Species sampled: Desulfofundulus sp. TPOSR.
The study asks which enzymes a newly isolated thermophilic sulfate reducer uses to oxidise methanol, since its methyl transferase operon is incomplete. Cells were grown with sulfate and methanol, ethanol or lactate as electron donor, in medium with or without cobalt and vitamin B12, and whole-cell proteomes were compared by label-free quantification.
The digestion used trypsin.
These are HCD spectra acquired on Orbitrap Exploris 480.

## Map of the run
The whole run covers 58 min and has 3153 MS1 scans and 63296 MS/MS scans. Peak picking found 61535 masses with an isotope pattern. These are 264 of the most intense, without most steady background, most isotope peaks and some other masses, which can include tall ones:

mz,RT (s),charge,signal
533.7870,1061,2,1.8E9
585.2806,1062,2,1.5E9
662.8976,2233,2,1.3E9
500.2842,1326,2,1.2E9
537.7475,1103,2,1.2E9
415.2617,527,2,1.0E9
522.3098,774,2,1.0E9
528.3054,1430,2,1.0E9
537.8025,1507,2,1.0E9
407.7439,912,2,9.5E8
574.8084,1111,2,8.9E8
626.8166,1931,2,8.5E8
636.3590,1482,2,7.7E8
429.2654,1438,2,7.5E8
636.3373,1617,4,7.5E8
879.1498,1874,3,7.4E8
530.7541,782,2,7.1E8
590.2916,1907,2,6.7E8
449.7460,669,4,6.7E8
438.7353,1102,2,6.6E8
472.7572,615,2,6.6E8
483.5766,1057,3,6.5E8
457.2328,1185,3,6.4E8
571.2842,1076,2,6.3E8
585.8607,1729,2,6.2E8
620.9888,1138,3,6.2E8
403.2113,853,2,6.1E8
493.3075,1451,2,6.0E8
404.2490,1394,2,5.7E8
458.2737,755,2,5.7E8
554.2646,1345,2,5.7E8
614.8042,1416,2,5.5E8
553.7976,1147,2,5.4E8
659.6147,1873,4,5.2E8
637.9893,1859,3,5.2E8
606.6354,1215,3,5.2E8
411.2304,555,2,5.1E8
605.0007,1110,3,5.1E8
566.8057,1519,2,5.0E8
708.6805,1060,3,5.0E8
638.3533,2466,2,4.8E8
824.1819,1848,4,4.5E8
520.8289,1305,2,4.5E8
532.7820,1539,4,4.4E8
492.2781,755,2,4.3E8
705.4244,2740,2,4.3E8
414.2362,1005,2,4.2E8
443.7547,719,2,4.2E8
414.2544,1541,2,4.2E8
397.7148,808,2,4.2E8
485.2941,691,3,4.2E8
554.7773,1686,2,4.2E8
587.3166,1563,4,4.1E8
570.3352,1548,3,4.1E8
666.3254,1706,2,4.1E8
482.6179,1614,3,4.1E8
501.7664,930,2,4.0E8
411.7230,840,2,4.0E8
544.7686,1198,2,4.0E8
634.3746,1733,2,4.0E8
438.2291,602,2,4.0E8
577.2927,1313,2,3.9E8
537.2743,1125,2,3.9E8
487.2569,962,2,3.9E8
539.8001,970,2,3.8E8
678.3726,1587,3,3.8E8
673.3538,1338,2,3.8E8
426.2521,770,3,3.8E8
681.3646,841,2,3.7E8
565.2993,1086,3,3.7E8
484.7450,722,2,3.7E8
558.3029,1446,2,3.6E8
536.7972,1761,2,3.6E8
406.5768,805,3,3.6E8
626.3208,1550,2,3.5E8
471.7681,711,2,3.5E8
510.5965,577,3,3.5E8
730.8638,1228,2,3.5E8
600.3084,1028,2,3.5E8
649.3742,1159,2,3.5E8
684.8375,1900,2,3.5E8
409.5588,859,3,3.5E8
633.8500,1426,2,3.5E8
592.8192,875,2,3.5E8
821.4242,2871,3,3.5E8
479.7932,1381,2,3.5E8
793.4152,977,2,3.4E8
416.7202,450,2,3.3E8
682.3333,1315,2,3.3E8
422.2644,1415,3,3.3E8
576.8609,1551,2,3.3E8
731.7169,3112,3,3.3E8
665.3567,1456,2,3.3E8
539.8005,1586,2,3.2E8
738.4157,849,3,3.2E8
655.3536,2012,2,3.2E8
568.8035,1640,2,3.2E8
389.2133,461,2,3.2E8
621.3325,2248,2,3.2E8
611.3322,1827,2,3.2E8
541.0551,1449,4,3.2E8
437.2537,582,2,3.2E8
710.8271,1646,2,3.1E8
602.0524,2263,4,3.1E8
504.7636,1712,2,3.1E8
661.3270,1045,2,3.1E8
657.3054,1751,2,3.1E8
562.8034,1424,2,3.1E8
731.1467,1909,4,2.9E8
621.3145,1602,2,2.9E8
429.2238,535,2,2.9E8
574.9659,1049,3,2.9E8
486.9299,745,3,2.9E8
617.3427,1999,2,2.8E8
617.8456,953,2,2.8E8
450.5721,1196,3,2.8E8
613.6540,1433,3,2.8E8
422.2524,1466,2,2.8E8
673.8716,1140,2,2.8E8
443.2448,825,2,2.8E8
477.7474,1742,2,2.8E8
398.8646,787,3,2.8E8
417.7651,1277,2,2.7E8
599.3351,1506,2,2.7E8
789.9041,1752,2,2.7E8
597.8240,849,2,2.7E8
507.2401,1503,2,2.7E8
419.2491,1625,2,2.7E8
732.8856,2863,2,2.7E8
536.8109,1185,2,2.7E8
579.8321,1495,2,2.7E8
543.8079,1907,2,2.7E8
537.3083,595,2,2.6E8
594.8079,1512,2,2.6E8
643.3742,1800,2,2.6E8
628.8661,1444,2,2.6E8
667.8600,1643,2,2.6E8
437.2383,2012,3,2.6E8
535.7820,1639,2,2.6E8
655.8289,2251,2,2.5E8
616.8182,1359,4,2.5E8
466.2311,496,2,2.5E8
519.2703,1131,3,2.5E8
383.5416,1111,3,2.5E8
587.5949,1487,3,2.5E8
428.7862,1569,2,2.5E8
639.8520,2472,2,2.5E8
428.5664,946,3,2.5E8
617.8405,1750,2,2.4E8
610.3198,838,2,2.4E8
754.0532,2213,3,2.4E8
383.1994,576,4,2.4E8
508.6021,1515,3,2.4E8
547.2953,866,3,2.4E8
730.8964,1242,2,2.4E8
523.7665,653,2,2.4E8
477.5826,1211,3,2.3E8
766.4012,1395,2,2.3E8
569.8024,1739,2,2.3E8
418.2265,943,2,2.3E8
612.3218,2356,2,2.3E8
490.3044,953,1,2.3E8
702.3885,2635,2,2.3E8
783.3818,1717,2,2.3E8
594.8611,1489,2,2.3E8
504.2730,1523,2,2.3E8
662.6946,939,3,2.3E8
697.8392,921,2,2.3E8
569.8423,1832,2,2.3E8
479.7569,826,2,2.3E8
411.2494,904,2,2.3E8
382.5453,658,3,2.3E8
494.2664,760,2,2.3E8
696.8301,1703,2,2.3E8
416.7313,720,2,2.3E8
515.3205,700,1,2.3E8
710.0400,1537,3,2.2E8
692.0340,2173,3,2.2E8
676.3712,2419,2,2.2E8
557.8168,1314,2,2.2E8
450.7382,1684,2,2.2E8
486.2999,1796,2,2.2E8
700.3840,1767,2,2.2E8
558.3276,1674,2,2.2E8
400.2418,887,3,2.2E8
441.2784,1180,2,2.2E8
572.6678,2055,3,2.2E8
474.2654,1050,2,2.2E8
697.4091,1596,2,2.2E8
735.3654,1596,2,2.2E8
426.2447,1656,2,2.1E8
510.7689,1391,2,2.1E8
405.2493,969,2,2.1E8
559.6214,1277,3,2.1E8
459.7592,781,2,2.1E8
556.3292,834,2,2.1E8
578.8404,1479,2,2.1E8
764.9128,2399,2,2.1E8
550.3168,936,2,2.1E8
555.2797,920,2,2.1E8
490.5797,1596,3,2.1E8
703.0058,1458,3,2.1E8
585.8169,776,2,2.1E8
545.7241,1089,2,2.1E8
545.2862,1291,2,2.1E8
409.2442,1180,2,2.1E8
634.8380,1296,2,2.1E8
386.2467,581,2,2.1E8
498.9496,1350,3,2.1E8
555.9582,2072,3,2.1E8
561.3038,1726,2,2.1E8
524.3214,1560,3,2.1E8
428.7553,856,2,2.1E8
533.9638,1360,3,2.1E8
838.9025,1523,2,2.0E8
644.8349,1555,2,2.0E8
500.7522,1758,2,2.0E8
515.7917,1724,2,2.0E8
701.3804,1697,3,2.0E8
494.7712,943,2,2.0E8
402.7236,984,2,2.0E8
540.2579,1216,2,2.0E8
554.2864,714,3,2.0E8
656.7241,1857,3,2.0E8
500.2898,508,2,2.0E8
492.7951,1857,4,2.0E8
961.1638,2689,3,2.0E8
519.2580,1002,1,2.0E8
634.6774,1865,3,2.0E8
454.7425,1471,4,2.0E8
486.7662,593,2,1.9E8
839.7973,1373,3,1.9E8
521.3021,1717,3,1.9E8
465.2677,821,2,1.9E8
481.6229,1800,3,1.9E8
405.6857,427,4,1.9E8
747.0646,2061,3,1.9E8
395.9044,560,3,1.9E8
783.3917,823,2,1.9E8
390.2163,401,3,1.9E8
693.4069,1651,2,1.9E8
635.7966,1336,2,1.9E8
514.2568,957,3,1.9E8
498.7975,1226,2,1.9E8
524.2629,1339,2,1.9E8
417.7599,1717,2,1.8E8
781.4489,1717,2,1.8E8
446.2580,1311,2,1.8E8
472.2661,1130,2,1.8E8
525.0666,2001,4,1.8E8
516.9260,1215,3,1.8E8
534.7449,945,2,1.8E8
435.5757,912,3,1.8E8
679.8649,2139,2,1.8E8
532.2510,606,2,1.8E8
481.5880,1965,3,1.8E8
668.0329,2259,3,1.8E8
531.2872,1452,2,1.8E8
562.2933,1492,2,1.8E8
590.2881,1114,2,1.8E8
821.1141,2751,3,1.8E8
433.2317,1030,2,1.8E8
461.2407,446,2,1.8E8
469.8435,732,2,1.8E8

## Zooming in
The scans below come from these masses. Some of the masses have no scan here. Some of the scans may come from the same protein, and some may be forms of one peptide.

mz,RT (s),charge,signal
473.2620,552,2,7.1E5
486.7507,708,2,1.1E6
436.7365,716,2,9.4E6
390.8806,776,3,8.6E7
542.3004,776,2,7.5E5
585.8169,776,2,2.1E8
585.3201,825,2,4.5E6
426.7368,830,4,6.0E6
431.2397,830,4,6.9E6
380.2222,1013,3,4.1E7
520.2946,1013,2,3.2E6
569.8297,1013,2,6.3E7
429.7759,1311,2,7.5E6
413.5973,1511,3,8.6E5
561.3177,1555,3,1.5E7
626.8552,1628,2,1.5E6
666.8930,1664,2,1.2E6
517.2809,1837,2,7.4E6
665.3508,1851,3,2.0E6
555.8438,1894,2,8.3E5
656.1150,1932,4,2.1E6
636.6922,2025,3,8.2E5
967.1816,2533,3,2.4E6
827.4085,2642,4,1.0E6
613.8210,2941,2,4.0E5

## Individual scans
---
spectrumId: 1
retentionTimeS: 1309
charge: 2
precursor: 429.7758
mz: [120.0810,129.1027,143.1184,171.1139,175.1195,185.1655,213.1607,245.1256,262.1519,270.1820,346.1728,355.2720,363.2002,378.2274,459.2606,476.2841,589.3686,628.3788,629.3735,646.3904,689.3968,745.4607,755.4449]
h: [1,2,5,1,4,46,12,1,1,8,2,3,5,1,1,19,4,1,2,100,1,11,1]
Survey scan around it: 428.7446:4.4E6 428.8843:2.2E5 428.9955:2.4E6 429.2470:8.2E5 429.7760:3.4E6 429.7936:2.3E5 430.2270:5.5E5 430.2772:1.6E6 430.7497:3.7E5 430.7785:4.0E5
Sequences that fit: {"LVGIITSR": "high, 99%"}
Source protein: Diguanylate cyclase (GGDEF) domain-containing protein (SAMN02745219_02483, A0A1M6J154, Desulfofundulus thermosubterraneus)
Peak annotations: 143.1184 -> internal GI-CO; 171.1139 -> internal GI; 175.1195 -> y1; 185.1655 -> a2; 213.1607 -> b2; 245.1256 -> y2-NH3; 262.1519 -> y2; 270.1820 -> b3; 346.1728 -> y3-NH3; 363.2002 -> y3; 459.2606 -> y4-NH3; 476.2841 -> y4; 589.3686 -> y5; 628.3788 -> y6-H2O; 646.3904 -> y6; 745.4607 -> y7

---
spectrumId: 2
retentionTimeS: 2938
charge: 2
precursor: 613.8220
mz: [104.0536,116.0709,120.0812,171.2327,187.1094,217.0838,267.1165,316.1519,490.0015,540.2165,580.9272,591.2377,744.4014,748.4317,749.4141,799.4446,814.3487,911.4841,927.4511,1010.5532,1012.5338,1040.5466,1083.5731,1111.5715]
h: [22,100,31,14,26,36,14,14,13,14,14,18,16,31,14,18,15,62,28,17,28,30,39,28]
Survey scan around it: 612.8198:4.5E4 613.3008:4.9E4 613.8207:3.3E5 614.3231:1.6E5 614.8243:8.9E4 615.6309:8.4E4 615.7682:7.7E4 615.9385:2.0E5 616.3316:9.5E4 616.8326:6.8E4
Sequences that fit: no confident match

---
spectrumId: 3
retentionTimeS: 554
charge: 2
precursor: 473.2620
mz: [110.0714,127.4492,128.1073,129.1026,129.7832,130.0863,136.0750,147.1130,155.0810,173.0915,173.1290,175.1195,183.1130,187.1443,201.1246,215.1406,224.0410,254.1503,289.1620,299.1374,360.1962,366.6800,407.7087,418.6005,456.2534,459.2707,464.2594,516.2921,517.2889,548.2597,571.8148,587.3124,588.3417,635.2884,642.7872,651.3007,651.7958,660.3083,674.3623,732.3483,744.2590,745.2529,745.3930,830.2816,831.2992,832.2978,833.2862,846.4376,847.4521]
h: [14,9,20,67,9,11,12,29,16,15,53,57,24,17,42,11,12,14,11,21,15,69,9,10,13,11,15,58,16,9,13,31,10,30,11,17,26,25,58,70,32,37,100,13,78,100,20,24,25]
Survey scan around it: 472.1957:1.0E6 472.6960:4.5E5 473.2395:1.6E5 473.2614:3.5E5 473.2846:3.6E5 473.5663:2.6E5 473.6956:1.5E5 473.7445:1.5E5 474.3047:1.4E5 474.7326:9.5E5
Sequences that fit: {"VTASAGVAGGR": "high, 99%"}
Source protein: Diguanylate cyclase (GGDEF) domain-containing protein (SAMN02745219_02483, A0A1M6J154, Desulfofundulus thermosubterraneus)
Peak annotations: 173.1290 -> a2; 175.1195 -> y1; 183.1130 -> b2-H2O; 201.1246 -> b2; 254.1503 -> b3-H2O; 289.1620 -> y3; 360.1962 -> y4; 459.2707 -> y5; 464.2594 -> precursor-H2O 2+; 516.2921 -> y6; 674.3623 -> y8; 745.3930 -> y9; 846.4376 -> y10

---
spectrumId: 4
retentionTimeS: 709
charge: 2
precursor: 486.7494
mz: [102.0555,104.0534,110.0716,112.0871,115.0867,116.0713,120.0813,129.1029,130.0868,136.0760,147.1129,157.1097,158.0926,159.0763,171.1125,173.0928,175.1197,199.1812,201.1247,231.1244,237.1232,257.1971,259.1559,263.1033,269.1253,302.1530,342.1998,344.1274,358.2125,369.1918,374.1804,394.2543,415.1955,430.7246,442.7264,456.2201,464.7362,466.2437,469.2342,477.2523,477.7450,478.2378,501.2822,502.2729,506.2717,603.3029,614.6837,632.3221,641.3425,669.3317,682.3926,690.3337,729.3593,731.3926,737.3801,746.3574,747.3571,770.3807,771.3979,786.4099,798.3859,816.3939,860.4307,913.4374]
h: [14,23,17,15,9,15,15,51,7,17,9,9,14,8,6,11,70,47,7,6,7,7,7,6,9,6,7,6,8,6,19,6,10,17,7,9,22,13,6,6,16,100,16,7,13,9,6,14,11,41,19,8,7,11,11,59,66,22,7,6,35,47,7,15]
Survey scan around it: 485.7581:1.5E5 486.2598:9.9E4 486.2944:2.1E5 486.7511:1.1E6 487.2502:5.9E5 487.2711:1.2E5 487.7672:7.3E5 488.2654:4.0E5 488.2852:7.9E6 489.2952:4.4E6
Sequences that fit: {"RFTTYER": "fairly high, 90%"}
Source protein: Transcriptional repressor NrdR (nrdR, A0A6N7ITB4, Desulfofundulus thermobenzoicus)
Peak annotations: 102.0555 -> imm E; 112.0871 -> imm R-NH3; 120.0813 -> imm F; 136.0760 -> imm Y; 157.1097 -> y1-H2O; 158.0926 -> y1-NH3; 175.1197 -> y1; 477.7450 -> precursor-H2O 2+; 478.2378 -> precursor-NH3 2+; 506.2717 -> b4; 641.3425 -> a5; 669.3317 -> b5; 798.3859 -> b6; 816.3939 -> y6

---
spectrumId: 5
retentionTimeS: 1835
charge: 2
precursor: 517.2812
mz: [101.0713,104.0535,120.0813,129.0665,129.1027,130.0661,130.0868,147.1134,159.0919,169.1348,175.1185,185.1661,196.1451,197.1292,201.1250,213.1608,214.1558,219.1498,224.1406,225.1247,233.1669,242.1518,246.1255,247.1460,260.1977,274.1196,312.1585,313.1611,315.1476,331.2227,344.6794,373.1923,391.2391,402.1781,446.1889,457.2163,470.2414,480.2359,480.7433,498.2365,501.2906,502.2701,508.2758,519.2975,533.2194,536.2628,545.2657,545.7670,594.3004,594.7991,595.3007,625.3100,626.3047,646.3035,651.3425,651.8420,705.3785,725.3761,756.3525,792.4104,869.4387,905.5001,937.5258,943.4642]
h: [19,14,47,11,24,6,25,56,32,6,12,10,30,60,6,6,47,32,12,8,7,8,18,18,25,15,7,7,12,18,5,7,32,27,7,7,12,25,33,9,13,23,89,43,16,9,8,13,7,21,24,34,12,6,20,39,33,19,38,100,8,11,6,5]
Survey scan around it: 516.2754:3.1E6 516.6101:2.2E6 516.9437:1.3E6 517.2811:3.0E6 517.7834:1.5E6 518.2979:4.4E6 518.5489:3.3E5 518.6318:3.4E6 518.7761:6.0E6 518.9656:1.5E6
Sequences that fit: {"QLSWQMIK": "high, 99%"}
Source protein: Diguanylate cyclase (GGDEF) domain-containing protein (SAMN02745219_02483, A0A1M6J154, Desulfofundulus thermosubterraneus)
Peak annotations: 101.0713 -> a1; 104.0535 -> imm M; 129.1027 -> y1-H2O; 130.0868 -> y1-NH3; 147.1134 -> y1; 159.0919 -> imm W; 201.1250 -> internal LS; 214.1558 -> a2; 224.1406 -> b2-H2O; 225.1247 -> b2-NH3; 242.1518 -> b2; 246.1255 -> internal SW-CO; 260.1977 -> y2; 274.1196 -> internal SW; 312.1585 -> b3-NH3; 315.1476 -> internal WQ; 344.6794 -> y5-NH3 2+; 373.1923 -> internal QMI; 391.2391 -> y3; 402.1781 -> internal SWQ; 446.1889 -> internal WQM; 498.2365 -> b4-NH3; 501.2906 -> y4-H2O; 502.2701 -> y4-NH3; 508.2758 -> precursor-H2O 2+; 519.2975 -> y4; 533.2194 -> internal SWQM; 625.3100 -> b5-H2O; 705.3785 -> y5; 756.3525 -> b6-H2O; 792.4104 -> y6; 869.4387 -> b7-H2O; 905.5001 -> y7

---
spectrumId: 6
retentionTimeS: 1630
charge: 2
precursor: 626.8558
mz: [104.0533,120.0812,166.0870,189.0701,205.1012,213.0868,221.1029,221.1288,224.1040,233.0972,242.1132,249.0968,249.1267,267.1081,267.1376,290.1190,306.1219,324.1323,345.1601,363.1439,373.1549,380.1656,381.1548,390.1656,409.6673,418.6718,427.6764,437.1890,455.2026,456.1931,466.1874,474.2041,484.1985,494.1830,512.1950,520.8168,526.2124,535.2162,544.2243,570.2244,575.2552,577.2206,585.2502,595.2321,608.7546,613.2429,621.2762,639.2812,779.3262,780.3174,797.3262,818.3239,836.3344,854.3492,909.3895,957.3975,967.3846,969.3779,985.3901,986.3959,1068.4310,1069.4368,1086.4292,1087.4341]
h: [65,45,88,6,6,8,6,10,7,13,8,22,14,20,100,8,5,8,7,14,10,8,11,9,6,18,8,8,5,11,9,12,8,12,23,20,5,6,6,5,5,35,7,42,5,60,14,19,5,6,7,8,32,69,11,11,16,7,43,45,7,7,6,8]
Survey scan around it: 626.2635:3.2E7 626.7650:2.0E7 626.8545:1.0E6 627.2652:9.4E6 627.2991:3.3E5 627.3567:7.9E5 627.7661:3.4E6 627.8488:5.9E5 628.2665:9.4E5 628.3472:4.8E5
Sequences that fit: unknown

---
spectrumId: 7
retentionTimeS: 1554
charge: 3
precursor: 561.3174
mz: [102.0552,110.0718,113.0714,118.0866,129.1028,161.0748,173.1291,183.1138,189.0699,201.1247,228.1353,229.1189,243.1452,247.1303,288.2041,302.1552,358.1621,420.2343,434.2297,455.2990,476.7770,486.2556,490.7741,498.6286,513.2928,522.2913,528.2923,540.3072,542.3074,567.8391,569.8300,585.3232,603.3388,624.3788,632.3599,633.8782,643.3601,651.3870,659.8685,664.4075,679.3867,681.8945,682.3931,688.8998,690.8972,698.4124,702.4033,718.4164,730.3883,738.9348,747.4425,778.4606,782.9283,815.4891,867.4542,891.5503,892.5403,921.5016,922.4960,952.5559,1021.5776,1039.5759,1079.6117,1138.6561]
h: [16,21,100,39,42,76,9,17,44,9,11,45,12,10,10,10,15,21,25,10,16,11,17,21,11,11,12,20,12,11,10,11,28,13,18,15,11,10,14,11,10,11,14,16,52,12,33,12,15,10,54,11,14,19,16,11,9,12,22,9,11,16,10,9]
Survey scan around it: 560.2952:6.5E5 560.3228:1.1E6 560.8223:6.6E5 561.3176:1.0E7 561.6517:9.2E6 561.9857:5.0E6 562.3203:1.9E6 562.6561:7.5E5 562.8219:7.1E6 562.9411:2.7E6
Sequences that fit: {"GMINKVSHLVKVEEV": "high, 99%"}
Source protein: Large ribosomal subunit protein uL30 (rpmD, A0A1M6G9H4, Desulfofundulus thermosubterraneus)
Peak annotations: 102.0552 -> imm E; 110.0718 -> imm H; 118.0866 -> y1; 161.0748 -> a2; 189.0699 -> b2; 228.1353 -> internal IN; 229.1189 -> y2-H2O; 243.1452 -> internal NK; 247.1303 -> y2; 302.1552 -> b3; 358.1621 -> y3-H2O; 434.2297 -> b8 2+; 455.2990 -> internal INKV; 476.7770 -> y8 2+; 486.2556 -> internal KVEE; 490.7741 -> b9 2+; 498.6286 -> y13 3+; 540.3072 -> b10 2+; 542.3074 -> y14 3+; 569.8300 -> y10 2+; 585.3232 -> y5-H2O; 603.3388 -> y5; 633.8782 -> y11 2+; 643.3601 -> b6; 681.8945 -> y12-H2O 2+; 682.3931 -> y12-NH3 2+; 690.8972 -> y12 2+; 702.4033 -> y6; 718.4164 -> b13 2+; 730.3883 -> b7; 738.9348 -> y13-NH3 2+; 747.4425 -> y13 2+; 782.9283 -> b14 2+; 815.4891 -> y7; 867.4542 -> b8; 952.5559 -> y8; 1021.5776 -> y9-H2O; 1039.5759 -> y9; 1079.6117 -> b10; 1138.6561 -> y10

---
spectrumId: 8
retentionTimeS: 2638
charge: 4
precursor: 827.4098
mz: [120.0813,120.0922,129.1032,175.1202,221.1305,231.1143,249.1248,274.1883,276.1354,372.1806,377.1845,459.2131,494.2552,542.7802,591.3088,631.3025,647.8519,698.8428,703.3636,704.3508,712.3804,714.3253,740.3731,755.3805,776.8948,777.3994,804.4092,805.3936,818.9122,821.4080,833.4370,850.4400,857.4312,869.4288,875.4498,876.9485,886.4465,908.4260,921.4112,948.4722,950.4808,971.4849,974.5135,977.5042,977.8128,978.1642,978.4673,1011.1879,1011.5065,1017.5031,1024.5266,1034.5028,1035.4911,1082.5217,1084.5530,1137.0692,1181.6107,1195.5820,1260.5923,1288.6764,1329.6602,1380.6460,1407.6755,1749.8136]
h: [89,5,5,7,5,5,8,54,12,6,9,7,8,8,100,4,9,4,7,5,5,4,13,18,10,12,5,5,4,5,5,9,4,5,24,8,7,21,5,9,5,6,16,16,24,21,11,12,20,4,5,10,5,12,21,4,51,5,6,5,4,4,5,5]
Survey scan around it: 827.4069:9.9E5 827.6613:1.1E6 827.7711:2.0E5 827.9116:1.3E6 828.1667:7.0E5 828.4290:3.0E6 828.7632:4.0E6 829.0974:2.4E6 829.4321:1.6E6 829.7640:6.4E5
Sequences that fit: no peptide assigned

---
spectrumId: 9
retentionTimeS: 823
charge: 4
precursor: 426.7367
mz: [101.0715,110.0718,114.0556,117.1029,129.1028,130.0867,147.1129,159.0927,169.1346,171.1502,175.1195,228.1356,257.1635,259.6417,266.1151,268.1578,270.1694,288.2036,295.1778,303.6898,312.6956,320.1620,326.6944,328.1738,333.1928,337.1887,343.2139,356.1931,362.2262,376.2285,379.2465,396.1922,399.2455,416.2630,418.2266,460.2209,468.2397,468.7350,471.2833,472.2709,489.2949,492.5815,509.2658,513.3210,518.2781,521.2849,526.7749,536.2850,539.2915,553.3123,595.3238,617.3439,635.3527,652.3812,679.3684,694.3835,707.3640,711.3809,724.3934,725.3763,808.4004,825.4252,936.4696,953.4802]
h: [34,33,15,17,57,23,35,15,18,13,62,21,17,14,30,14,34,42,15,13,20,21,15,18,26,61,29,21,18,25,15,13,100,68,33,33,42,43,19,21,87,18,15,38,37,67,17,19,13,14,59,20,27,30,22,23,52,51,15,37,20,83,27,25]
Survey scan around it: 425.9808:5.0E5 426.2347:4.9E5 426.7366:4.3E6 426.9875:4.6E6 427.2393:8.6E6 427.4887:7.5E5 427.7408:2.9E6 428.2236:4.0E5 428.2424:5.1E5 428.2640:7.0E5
Sequences that fit: {"KLHSSVVQNDT[Dehydrated]PQIR": "low, 50%", "KLHSSVVQND[Dehydrated]TPQIR": "low, 40%"}
The site of the modification is ambiguous.
Source protein: Large ribosomal subunit protein uL30 (rpmD, A0A1M6G9H4, Desulfofundulus thermosubterraneus)
Peak annotations (top candidate): 101.0715 -> imm Q; 110.0718 -> imm H; 175.1195 -> y1; 257.1635 -> y4 2+; 268.1578 -> b5-H2O 2+; 288.2036 -> y2; 326.6944 -> b6 2+; 356.1931 -> y6 2+; 376.2285 -> b7 2+; 379.2465 -> b3; 416.2630 -> y3; 468.2397 -> y8-H2O 2+; 468.7350 -> y8-NH3 2+; 513.3210 -> y4; 526.7749 -> y9 2+; 536.2850 -> b5-NH3; 553.3123 -> b5; 635.3527 -> b6-NH3; 652.3812 -> b6; 711.3809 -> y6; 808.4004 -> y7-NH3; 825.4252 -> y7; 953.4802 -> y8

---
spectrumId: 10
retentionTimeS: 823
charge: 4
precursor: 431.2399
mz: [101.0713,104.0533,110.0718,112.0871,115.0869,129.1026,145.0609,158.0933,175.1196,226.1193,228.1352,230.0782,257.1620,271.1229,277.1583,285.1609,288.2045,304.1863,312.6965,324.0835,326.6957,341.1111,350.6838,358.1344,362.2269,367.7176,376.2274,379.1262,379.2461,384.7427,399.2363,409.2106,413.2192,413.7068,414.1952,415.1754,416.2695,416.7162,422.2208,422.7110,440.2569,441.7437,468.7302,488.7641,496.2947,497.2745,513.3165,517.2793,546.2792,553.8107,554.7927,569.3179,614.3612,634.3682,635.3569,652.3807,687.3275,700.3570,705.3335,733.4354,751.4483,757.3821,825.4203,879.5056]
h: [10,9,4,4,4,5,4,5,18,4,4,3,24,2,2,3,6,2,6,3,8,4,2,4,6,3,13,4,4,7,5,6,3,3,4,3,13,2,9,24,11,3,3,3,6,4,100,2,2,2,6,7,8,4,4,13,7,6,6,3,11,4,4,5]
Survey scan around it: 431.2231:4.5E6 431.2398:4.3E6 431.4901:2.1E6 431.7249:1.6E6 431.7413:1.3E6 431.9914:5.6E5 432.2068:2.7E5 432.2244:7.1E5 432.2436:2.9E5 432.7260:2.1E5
Sequences that fit: {"KLHSSVVQNDTPQIR": "high, 99%"}
Source protein: Large ribosomal subunit protein uL30 (rpmD, A0A1M6G9H4, Desulfofundulus thermosubterraneus)
Peak annotations: 101.0713 -> imm Q; 110.0718 -> imm H; 112.0871 -> imm R-NH3; 158.0933 -> y1-NH3; 175.1196 -> y1; 226.1193 -> internal PQ; 228.1352 -> internal VQ; 230.0782 -> internal ND; 257.1620 -> y4 2+; 277.1583 -> b5 2+; 288.2045 -> y2; 326.6957 -> b6 2+; 358.1344 -> internal QND; 367.7176 -> b7-NH3 2+; 376.2274 -> b7 2+; 379.2461 -> b3; 399.2363 -> y3-NH3; 413.2192 -> y7-H2O 2+; 413.7068 -> y7-NH3 2+; 422.2208 -> y7 2+; 440.2569 -> b8 2+; 488.7641 -> b9-NH3 2+; 496.2947 -> y4-NH3; 497.2745 -> b9 2+; 513.3165 -> y4; 546.2792 -> b10-NH3 2+; 554.7927 -> b10 2+; 614.3612 -> y5; 634.3682 -> b6-H2O; 635.3569 -> b6-NH3; 652.3807 -> b6; 733.4354 -> b7-H2O; 751.4483 -> b7; 825.4203 -> y7-H2O; 879.5056 -> b8

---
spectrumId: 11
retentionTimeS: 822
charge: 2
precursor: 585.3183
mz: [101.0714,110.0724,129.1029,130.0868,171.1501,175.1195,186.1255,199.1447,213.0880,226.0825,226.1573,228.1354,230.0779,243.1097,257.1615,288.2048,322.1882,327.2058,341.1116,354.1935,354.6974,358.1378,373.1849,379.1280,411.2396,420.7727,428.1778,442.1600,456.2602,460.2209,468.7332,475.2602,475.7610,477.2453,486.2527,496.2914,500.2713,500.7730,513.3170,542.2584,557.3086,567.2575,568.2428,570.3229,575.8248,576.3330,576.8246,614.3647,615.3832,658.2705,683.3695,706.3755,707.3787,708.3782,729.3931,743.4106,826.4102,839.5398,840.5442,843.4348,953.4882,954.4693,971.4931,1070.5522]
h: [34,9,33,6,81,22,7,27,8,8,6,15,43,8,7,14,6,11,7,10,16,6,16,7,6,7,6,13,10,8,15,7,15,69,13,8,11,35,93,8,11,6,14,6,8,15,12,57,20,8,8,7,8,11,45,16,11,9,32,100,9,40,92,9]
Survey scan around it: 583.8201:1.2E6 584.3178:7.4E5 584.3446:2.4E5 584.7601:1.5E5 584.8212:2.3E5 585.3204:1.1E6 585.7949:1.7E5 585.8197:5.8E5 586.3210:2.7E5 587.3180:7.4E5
Relative to scan 10, the neutral mass is about 552.31 Da lighter. Shared peaks include scan 10's y1, y2, y4 and y5. Moved by the same mass: scan 10's b7 to 199.1447 (b2 here), b8 to 327.2058 (b3 here).
Sequences that fit: {"VVQNDTPQIR": "high, 99%"}
Source protein: Large ribosomal subunit protein uL30 (rpmD, A0A1M6G9H4, Desulfofundulus thermosubterraneus)
Peak annotations: 101.0714 -> imm Q; 171.1501 -> a2; 175.1195 -> y1; 199.1447 -> b2; 228.1354 -> internal VQ; 230.0779 -> internal ND; 243.1097 -> internal QN; 288.2048 -> y2; 327.2058 -> b3; 358.1378 -> internal QND; 428.1778 -> internal NDTP; 477.2453 -> y8-H2O 2+; 486.2527 -> y8 2+; 496.2914 -> y4-NH3; 513.3170 -> y4; 614.3647 -> y5; 729.3931 -> y6; 826.4102 -> y7-NH3; 843.4348 -> y7; 953.4882 -> y8-H2O; 954.4693 -> y8-NH3; 971.4931 -> y8

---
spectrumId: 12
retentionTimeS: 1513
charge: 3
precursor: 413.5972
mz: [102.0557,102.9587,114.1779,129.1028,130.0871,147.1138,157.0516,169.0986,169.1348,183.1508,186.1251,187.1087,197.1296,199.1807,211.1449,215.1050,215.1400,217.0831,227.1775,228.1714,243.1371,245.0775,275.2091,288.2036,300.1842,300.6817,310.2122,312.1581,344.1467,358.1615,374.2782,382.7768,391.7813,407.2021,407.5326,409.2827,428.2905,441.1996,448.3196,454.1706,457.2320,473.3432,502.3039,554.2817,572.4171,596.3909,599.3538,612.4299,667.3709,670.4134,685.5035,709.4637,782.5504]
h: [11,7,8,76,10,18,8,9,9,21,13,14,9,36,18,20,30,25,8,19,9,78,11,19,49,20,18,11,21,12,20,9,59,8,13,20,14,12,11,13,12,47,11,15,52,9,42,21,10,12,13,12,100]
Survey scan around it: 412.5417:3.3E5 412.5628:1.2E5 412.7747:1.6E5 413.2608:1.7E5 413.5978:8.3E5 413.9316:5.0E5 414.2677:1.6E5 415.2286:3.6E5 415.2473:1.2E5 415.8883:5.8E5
Sequences that fit: {"VDELPLVVVKK": "high, 99%"}
Source protein: Transcriptional repressor NrdR (nrdR, A0A6N7ITB4, Desulfofundulus thermobenzoicus)
Peak annotations: 102.0557 -> imm E; 129.1028 -> y1-H2O; 130.0871 -> y1-NH3; 147.1138 -> y1; 187.1087 -> a2; 215.1050 -> b2; 275.2091 -> y2; 310.2122 -> internal PLV; 344.1467 -> b3; 358.1615 -> internal DEL; 374.2782 -> y3; 391.7813 -> y7 2+; 409.2827 -> internal PLVV; 448.3196 -> y8 2+; 457.2320 -> b4; 473.3432 -> y4; 554.2817 -> b5; 572.4171 -> y5; 667.3709 -> b6; 685.5035 -> y6; 782.5504 -> y7

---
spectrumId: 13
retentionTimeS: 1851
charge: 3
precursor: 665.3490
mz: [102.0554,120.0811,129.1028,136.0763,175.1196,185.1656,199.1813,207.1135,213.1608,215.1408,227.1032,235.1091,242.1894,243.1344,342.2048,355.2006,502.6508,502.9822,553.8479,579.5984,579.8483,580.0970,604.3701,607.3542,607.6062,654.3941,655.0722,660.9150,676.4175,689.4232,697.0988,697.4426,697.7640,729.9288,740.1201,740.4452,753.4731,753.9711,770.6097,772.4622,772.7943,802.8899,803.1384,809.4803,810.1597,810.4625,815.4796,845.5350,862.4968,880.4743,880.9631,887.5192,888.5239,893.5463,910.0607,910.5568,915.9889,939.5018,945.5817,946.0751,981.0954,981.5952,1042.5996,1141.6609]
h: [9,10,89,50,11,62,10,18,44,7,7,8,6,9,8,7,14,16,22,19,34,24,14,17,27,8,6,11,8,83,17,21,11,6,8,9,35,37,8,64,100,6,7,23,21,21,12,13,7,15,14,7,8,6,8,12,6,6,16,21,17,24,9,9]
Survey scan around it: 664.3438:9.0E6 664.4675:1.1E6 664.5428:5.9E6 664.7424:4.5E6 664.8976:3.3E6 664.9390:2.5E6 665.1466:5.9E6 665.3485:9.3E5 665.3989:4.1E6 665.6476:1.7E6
Sequences that fit: {"YAGDEFAVVTVRPLEEAK": "fairly high, 90%"}
Source protein: Diguanylate cyclase (GGDEF) domain-containing protein (SAMN02745219_02483, A0A1M6J154, Desulfofundulus thermosubterraneus)
Peak annotations: 102.0554 -> imm E; 120.0811 -> imm F; 129.1028 -> y1-H2O; 136.0763 -> imm Y; 207.1135 -> a2; 235.1091 -> b2; 729.9288 -> y13 2+; 880.4743 -> y16 2+; 915.9889 -> y17 2+; 1042.5996 -> y9; 1141.6609 -> y10

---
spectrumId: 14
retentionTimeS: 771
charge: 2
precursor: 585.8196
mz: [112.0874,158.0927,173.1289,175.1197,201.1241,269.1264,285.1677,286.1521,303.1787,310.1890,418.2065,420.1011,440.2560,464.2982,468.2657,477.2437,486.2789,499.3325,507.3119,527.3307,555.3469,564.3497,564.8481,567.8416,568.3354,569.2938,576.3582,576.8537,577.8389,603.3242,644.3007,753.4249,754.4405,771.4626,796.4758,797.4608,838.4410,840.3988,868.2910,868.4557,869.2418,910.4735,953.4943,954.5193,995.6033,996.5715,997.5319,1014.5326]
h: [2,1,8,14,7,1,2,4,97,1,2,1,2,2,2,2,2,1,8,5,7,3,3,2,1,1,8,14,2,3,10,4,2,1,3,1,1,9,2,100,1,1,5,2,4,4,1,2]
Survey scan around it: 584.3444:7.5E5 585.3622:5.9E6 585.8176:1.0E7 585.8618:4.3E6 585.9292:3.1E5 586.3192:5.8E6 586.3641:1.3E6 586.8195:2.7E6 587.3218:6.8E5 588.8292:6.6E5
Sequences that fit: {"SLIGRPEDQR": "high, 99%"}
Source protein: Large ribosomal subunit protein uL30 (rpmD, A0A1M6G9H4, Desulfofundulus thermosubterraneus)
Peak annotations: 112.0874 -> imm R-NH3; 158.0927 -> y1-NH3; 173.1289 -> a2; 175.1197 -> y1; 201.1241 -> b2; 285.1677 -> y2-H2O; 286.1521 -> y2-NH3; 303.1787 -> y2; 418.2065 -> y3; 477.2437 -> y8-NH3 2+; 527.3307 -> b5; 644.3007 -> y5; 753.4249 -> b7; 840.3988 -> y7-NH3; 868.4557 -> b8

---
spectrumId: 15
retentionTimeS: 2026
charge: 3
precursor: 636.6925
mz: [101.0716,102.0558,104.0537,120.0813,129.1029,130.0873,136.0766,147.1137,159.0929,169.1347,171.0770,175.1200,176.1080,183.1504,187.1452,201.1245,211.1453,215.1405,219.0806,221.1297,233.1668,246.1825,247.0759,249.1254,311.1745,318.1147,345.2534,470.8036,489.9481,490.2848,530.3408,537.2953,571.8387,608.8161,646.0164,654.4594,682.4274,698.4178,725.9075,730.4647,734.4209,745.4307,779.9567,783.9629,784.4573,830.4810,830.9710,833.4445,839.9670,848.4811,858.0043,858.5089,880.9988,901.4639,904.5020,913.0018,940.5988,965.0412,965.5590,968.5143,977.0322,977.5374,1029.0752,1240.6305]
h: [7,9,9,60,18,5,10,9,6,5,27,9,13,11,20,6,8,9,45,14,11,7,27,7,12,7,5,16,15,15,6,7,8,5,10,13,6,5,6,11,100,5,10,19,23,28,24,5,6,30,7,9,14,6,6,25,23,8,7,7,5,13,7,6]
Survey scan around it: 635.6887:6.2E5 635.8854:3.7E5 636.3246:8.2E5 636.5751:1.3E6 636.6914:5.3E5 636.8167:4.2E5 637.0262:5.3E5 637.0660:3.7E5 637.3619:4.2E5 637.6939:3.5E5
Sequences that fit: {"FTTYERVDELPLVVVK": "high, 98%"}
Source protein: Transcriptional repressor NrdR (nrdR, A0A6N7ITB4, Desulfofundulus thermobenzoicus)
Peak annotations: 102.0558 -> imm E; 120.0813 -> imm F; 129.1029 -> y1-H2O; 130.0873 -> y1-NH3; 136.0766 -> imm Y; 147.1137 -> y1; 221.1297 -> a2; 246.1825 -> y2; 249.1254 -> b2; 345.2534 -> y3; 654.4594 -> y6; 698.4178 -> y12 2+; 779.9567 -> y13 2+; 830.4810 -> y14 2+; 880.9988 -> y15 2+

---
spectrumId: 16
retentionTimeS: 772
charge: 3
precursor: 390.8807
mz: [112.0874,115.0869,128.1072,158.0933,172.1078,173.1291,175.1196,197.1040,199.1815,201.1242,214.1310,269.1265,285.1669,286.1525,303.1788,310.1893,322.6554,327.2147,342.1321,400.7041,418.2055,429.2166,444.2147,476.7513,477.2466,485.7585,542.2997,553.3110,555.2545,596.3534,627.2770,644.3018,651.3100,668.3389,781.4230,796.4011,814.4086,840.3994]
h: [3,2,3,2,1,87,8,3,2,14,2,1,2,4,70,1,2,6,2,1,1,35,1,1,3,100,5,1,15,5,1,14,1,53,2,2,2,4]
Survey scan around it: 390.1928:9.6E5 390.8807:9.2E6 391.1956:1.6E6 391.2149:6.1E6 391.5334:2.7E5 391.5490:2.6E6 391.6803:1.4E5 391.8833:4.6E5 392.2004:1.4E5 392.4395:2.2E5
The same neutral mass as scan 14, in a different charge state and at about the same time. Recurring here: scan 14's b2, y1, y2, y3 and y5.
Sequences that fit: {"SLIGRPEDQR": "high, 99%"}
Source protein: Large ribosomal subunit protein uL30 (rpmD, A0A1M6G9H4, Desulfofundulus thermosubterraneus)
Peak annotations: 112.0874 -> imm R-NH3; 158.0933 -> y1-NH3; 173.1291 -> a2; 175.1196 -> y1; 201.1242 -> b2; 214.1310 -> internal GR; 285.1669 -> y2-H2O; 286.1525 -> y2-NH3; 303.1788 -> y2; 322.6554 -> y5 2+; 327.2147 -> internal IGR; 342.1321 -> internal PED; 400.7041 -> y6 2+; 418.2055 -> y3; 429.2166 -> y7 2+; 476.7513 -> y8-H2O 2+; 477.2466 -> y8-NH3 2+; 485.7585 -> y8 2+; 542.2997 -> y9 2+; 627.2770 -> y5-NH3; 644.3018 -> y5; 840.3994 -> y7-NH3

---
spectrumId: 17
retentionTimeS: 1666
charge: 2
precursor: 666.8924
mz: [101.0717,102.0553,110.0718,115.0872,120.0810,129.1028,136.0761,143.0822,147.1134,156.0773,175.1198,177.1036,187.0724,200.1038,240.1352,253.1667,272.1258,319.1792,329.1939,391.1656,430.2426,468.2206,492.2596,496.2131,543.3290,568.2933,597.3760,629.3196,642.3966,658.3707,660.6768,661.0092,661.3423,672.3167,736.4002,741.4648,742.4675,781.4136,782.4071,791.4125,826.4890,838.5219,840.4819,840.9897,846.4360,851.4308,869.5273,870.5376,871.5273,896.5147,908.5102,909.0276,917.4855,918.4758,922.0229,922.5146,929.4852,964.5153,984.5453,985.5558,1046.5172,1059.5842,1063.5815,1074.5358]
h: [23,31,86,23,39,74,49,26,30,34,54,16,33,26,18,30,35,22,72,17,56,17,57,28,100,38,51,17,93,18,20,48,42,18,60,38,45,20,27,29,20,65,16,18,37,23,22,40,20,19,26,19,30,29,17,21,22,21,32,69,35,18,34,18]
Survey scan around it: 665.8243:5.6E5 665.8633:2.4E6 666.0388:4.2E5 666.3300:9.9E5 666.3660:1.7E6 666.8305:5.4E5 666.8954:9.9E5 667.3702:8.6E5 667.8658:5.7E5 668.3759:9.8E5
Sequences that fit: {"LRVLDEVAYVR": "fairly high, 90%"}
Source protein: a variant or close relative of Transcriptional repressor NrdR (nrdR, A0A6N7ITB4, Desulfofundulus thermobenzoicus)
Peak annotations: 102.0553 -> imm E; 136.0761 -> imm Y; 175.1198 -> y1; 253.1667 -> b2-NH3; 597.3760 -> b5; 658.3707 -> precursor-NH3 2+; 736.4002 -> y6; 851.4308 -> y7; 896.5147 -> b8; 964.5153 -> y8; 1059.5842 -> b9; 1063.5815 -> y9
Likely interfering peptide: AAGFDQVVLTPGR (2+), giving 143.0822 -> b2; 200.1038 -> b3; 329.1939 -> y3; 430.2426 -> y4; 543.3290 -> y5; 642.3966 -> y6; 741.4648 -> y7; 869.5273 -> y8; 984.5453 -> y9

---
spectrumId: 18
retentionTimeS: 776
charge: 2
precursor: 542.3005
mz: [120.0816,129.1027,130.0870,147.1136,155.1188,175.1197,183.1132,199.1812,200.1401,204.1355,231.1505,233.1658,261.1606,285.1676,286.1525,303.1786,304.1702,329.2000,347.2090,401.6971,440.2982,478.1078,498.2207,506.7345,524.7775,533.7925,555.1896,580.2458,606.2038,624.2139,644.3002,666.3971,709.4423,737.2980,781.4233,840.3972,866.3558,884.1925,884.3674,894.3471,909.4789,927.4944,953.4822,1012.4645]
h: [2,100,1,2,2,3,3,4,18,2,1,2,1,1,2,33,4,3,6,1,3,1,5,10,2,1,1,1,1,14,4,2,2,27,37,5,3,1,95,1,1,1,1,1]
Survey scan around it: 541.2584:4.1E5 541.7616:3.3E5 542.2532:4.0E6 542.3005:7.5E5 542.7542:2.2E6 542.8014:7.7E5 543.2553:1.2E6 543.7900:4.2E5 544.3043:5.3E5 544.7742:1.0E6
Compared with scan 16, the neutral mass is about 87.03 Da lighter. The two peak together, so the shorter may have broken off the longer in the ion source. The peaks in common include that scan's y1, y2 and y5.
Sequences that fit: {"LIGRPEDQR": "high, 99%"}
Source protein: Large ribosomal subunit protein uL30 (rpmD, A0A1M6G9H4, Desulfofundulus thermosubterraneus)
Peak annotations: 175.1197 -> y1; 199.1812 -> a2; 285.1676 -> y2-H2O; 286.1525 -> y2-NH3; 303.1786 -> y2; 440.2982 -> b4; 533.7925 -> precursor-NH3 2+; 644.3002 -> y5; 666.3971 -> b6; 781.4233 -> b7; 840.3972 -> y7-NH3; 909.4789 -> b8; 953.4822 -> y8-NH3

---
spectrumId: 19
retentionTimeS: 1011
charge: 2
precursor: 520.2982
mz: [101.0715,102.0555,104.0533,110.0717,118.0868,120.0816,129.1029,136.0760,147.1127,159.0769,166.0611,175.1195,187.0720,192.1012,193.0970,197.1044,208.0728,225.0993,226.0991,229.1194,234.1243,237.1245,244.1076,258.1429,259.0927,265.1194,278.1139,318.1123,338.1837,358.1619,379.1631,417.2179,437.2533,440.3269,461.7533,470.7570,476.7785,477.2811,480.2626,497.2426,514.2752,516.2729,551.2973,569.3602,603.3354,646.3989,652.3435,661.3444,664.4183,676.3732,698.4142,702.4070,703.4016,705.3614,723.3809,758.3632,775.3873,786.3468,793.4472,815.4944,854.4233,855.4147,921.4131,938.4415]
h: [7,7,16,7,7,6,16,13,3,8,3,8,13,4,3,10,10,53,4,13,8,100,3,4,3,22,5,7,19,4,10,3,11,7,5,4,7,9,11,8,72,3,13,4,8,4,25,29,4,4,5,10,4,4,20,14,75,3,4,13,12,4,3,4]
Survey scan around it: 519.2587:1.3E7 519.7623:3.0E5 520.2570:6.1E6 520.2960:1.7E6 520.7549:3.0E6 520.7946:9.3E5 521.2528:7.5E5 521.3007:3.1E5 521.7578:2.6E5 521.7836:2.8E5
Relative to scan 7, the neutral mass is about 642.35 Da lighter. Recurring here: scan 7's y1, y5, y6, y7 and y8 2+. Shifted by that mass, divided by the ion's charge: that scan's b8 to 225.0993 (b2 here), b10 to 437.2533 (b4 here), b14 2+ to 461.7533 (b8 2+ here).
Sequences that fit: {"SHLVKVEEV": "high, 99%"}
Source protein: Large ribosomal subunit protein uL30 (rpmD, A0A1M6G9H4, Desulfofundulus thermosubterraneus)
Peak annotations: 102.0555 -> imm E; 110.0717 -> imm H; 118.0868 -> y1; 197.1044 -> a2; 225.0993 -> b2; 229.1194 -> y2-H2O; 338.1837 -> b3; 358.1619 -> y3-H2O; 437.2533 -> b4; 440.3269 -> internal LVKV; 461.7533 -> b8 2+; 476.7785 -> y8 2+; 603.3354 -> y5; 664.4183 -> b6; 702.4070 -> y6; 815.4944 -> y7

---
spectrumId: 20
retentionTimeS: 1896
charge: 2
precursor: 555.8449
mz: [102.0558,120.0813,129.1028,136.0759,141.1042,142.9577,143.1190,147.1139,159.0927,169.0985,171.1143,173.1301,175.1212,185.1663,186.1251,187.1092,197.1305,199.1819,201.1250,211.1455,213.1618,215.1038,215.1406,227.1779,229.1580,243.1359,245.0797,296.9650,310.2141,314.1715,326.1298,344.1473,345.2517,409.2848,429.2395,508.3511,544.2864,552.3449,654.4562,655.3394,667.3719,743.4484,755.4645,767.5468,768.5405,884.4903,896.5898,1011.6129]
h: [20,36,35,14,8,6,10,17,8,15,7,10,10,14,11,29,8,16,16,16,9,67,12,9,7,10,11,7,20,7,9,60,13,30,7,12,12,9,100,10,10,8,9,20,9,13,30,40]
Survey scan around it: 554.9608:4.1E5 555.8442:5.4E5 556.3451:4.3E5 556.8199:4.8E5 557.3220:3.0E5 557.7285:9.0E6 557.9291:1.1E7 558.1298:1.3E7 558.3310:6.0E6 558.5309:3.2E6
Relative to scan 12, the neutral mass is about 128.09 Da lighter. Recurring here: scan 12's b2, b3, b6 and y1. Moved by the same mass: that scan's y4 to 345.2517 (y3 here), y7 to 654.4562 (y6 here).
Sequences that fit: {"VDELPLVVVK": "high, 99%"}
Source protein: Transcriptional repressor NrdR (nrdR, A0A6N7ITB4, Desulfofundulus thermobenzoicus)
Peak annotations: 102.0558 -> imm E; 129.1028 -> y1-H2O; 147.1139 -> y1; 185.1663 -> internal LV-CO; 187.1092 -> a2; 211.1455 -> internal LP; 213.1618 -> internal LV; 215.1038 -> b2; 215.1406 -> internal EL-CO; 229.1580 -> y2-NH3; 243.1359 -> internal EL; 245.0797 -> internal DE; 310.2141 -> internal PLV; 344.1473 -> b3; 345.2517 -> y3; 409.2848 -> internal PLVV; 508.3511 -> internal PLVVV; 654.4562 -> y6; 667.3719 -> b6; 767.5468 -> y7; 896.5898 -> y8; 1011.6129 -> y9

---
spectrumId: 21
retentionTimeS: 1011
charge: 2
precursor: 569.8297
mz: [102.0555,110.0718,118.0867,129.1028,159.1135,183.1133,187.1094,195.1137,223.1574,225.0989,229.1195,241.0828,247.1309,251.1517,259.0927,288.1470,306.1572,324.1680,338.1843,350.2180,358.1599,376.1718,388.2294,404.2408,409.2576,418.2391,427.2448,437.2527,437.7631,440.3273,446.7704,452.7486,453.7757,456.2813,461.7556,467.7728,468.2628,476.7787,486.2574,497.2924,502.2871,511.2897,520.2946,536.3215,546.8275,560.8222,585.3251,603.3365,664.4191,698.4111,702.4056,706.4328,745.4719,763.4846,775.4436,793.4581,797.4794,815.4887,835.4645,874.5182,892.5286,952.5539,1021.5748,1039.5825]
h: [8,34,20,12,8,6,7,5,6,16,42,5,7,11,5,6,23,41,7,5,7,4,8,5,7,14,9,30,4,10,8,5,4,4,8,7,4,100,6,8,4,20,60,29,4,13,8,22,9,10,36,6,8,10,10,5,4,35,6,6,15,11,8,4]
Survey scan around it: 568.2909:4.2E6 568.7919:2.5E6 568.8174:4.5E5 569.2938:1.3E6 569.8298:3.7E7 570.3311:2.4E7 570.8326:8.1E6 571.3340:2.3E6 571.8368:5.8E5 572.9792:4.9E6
Compared with scan 19, this peptide measures about 99.06 Da heavier. The two peak together, so the shorter may have broken off the longer in the ion source. Shared peaks include scan 19's y1, y5, y6, y7 and y8 2+. Shifted by that mass, divided by the ion's charge: that scan's b2 to 324.1680 (b3 here), b3 to 437.2527 (b4 here), b4 to 536.3215 (b5 here), b6 to 763.4846 (b7 here), b8 2+ to 511.2897 (b9 2+ here).
Sequences that fit: {"VSHLVKVEEV": "high, 99%"}
Source protein: Large ribosomal subunit protein uL30 (rpmD, A0A1M6G9H4, Desulfofundulus thermosubterraneus)
Peak annotations: 102.0555 -> imm E; 110.0718 -> imm H; 118.0867 -> y1; 159.1135 -> a2; 187.1094 -> b2; 223.1574 -> internal HL-CO; 225.0989 -> internal SH; 229.1195 -> y2-H2O; 241.0828 -> internal EE-H2O; 247.1309 -> y2; 251.1517 -> internal HL; 259.0927 -> internal EE; 306.1572 -> b3-H2O; 324.1680 -> b3; 338.1843 -> internal SHL; 350.2180 -> internal HLV; 358.1599 -> y3-H2O; 376.1718 -> y3; 409.2576 -> a4; 437.2527 -> b4; 437.7631 -> b8-H2O 2+; 440.3273 -> internal LVKV; 446.7704 -> b8 2+; 456.2813 -> internal VKVE; 467.7728 -> y8-H2O 2+; 468.2628 -> y8-NH3 2+; 476.7787 -> y8 2+; 486.2574 -> internal KVEE; 502.2871 -> b9-H2O 2+; 511.2897 -> b9 2+; 520.2946 -> y9 2+; 536.3215 -> b5; 560.8222 -> precursor-H2O 2+; 585.3251 -> y5-H2O; 603.3365 -> y5; 664.4191 -> b6; 702.4056 -> y6; 745.4719 -> b7-H2O; 763.4846 -> b7; 797.4794 -> y7-H2O; 815.4887 -> y7; 874.5182 -> b8-H2O; 892.5286 -> b8; 952.5539 -> y8; 1021.5748 -> b9; 1039.5825 -> y9

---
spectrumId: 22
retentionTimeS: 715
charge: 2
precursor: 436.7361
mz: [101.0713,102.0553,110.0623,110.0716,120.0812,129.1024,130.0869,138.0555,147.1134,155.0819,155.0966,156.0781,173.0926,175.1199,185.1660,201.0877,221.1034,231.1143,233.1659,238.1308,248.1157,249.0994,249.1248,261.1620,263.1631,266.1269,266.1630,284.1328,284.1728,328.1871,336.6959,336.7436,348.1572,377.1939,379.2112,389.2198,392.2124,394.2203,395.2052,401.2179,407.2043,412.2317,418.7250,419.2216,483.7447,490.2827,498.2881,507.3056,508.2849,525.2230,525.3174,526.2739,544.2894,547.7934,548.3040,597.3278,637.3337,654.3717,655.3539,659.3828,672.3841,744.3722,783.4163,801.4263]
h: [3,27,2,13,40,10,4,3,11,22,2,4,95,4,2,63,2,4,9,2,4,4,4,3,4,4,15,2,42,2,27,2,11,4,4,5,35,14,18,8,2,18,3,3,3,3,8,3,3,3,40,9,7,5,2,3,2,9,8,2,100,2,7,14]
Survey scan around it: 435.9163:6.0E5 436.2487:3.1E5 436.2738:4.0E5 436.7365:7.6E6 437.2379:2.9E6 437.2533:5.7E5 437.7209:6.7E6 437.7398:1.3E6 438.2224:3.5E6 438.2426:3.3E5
Sequences that fit: {"AEFLQHK": "high, 99%"}
Source protein: Diguanylate cyclase (GGDEF) domain-containing protein (SAMN02745219_02483, A0A1M6J154, Desulfofundulus thermosubterraneus)
Peak annotations: 101.0713 -> imm Q; 102.0553 -> imm E; 110.0716 -> imm H; 120.0812 -> imm F; 129.1024 -> y1-H2O; 130.0869 -> y1-NH3; 147.1134 -> y1; 173.0926 -> a2; 201.0877 -> b2; 233.1659 -> internal FL-CO; 238.1308 -> internal QH-CO; 261.1620 -> internal FL; 263.1631 -> y4 2+; 266.1269 -> internal QH; 266.1630 -> y2-H2O; 284.1728 -> y2; 336.6959 -> y5 2+; 348.1572 -> b3; 379.2112 -> internal LQH; 389.2198 -> internal FLQ; 392.2124 -> y6-H2O 2+; 394.2203 -> y3-H2O; 395.2052 -> y3-NH3; 401.2179 -> y6 2+; 412.2317 -> y3; 507.3056 -> y4-H2O; 508.2849 -> y4-NH3; 525.3174 -> y4; 655.3539 -> y5-NH3; 672.3841 -> y5; 783.4163 -> y6-H2O; 801.4263 -> y6

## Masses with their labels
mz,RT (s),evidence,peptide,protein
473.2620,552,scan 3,VTASAGVAGGR,Diguanylate cyclase (GGDEF) domain-containing protein (A0A1M6J154)
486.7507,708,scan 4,RFTTYER,nrdR
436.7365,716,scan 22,AEFLQHK,Diguanylate cyclase (GGDEF) domain-containing protein (A0A1M6J154)
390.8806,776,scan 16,SLIGRPEDQR,rpmD
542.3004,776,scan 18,LIGRPEDQR,rpmD
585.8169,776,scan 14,SLIGRPEDQR,rpmD
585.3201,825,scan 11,VVQNDTPQIR,rpmD
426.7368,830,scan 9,KLHSSVVQNDT[Dehydrated]PQIR (site uncertain),rpmD
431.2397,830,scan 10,KLHSSVVQNDTPQIR,rpmD
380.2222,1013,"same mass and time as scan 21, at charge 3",VSHLVKVEEV,rpmD
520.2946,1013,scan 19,SHLVKVEEV,rpmD
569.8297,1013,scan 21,VSHLVKVEEV,rpmD
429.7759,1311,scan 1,LVGIITSR,Diguanylate cyclase (GGDEF) domain-containing protein (A0A1M6J154)
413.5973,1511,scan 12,VDELPLVVVKK,nrdR
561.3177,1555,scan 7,GMINKVSHLVKVEEV,rpmD
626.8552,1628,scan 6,unknown,-
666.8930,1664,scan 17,LRVLDEVAYVR,a variant or close relative of nrdR
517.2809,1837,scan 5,QLSWQMIK,Diguanylate cyclase (GGDEF) domain-containing protein (A0A1M6J154)
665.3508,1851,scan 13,YAGDEFAVVTVRPLEEAK,Diguanylate cyclase (GGDEF) domain-containing protein (A0A1M6J154)
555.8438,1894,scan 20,VDELPLVVVK,nrdR
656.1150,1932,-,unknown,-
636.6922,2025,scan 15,FTTYERVDELPLVVVK,nrdR
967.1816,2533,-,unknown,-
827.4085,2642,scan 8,unknown,-
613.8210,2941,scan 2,unknown,-

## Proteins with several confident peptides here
- Scans 1, 3, 5, 13 and 22: 5 peptides of Diguanylate cyclase (GGDEF) domain-containing protein (SAMN02745219_02483, A0A1M6J154, Desulfofundulus thermosubterraneus). These scans cover residues 44-51, 128-134, 192-217 and 230-240 of its 287 residues.
- Scans 4, 12, 15, 17 and 20: 5 peptides of Transcriptional repressor NrdR (nrdR, A0A6N7ITB4, Desulfofundulus thermobenzoicus) or of its close relatives.
- Scans 7, 9, 10, 11, 14, 16, 18, 19 and 21: 7 peptides of Large ribosomal subunit protein uL30 (rpmD, A0A1M6G9H4, Desulfofundulus thermosubterraneus). These scans cover residues 11-20 and 30-59 of its 59 residues.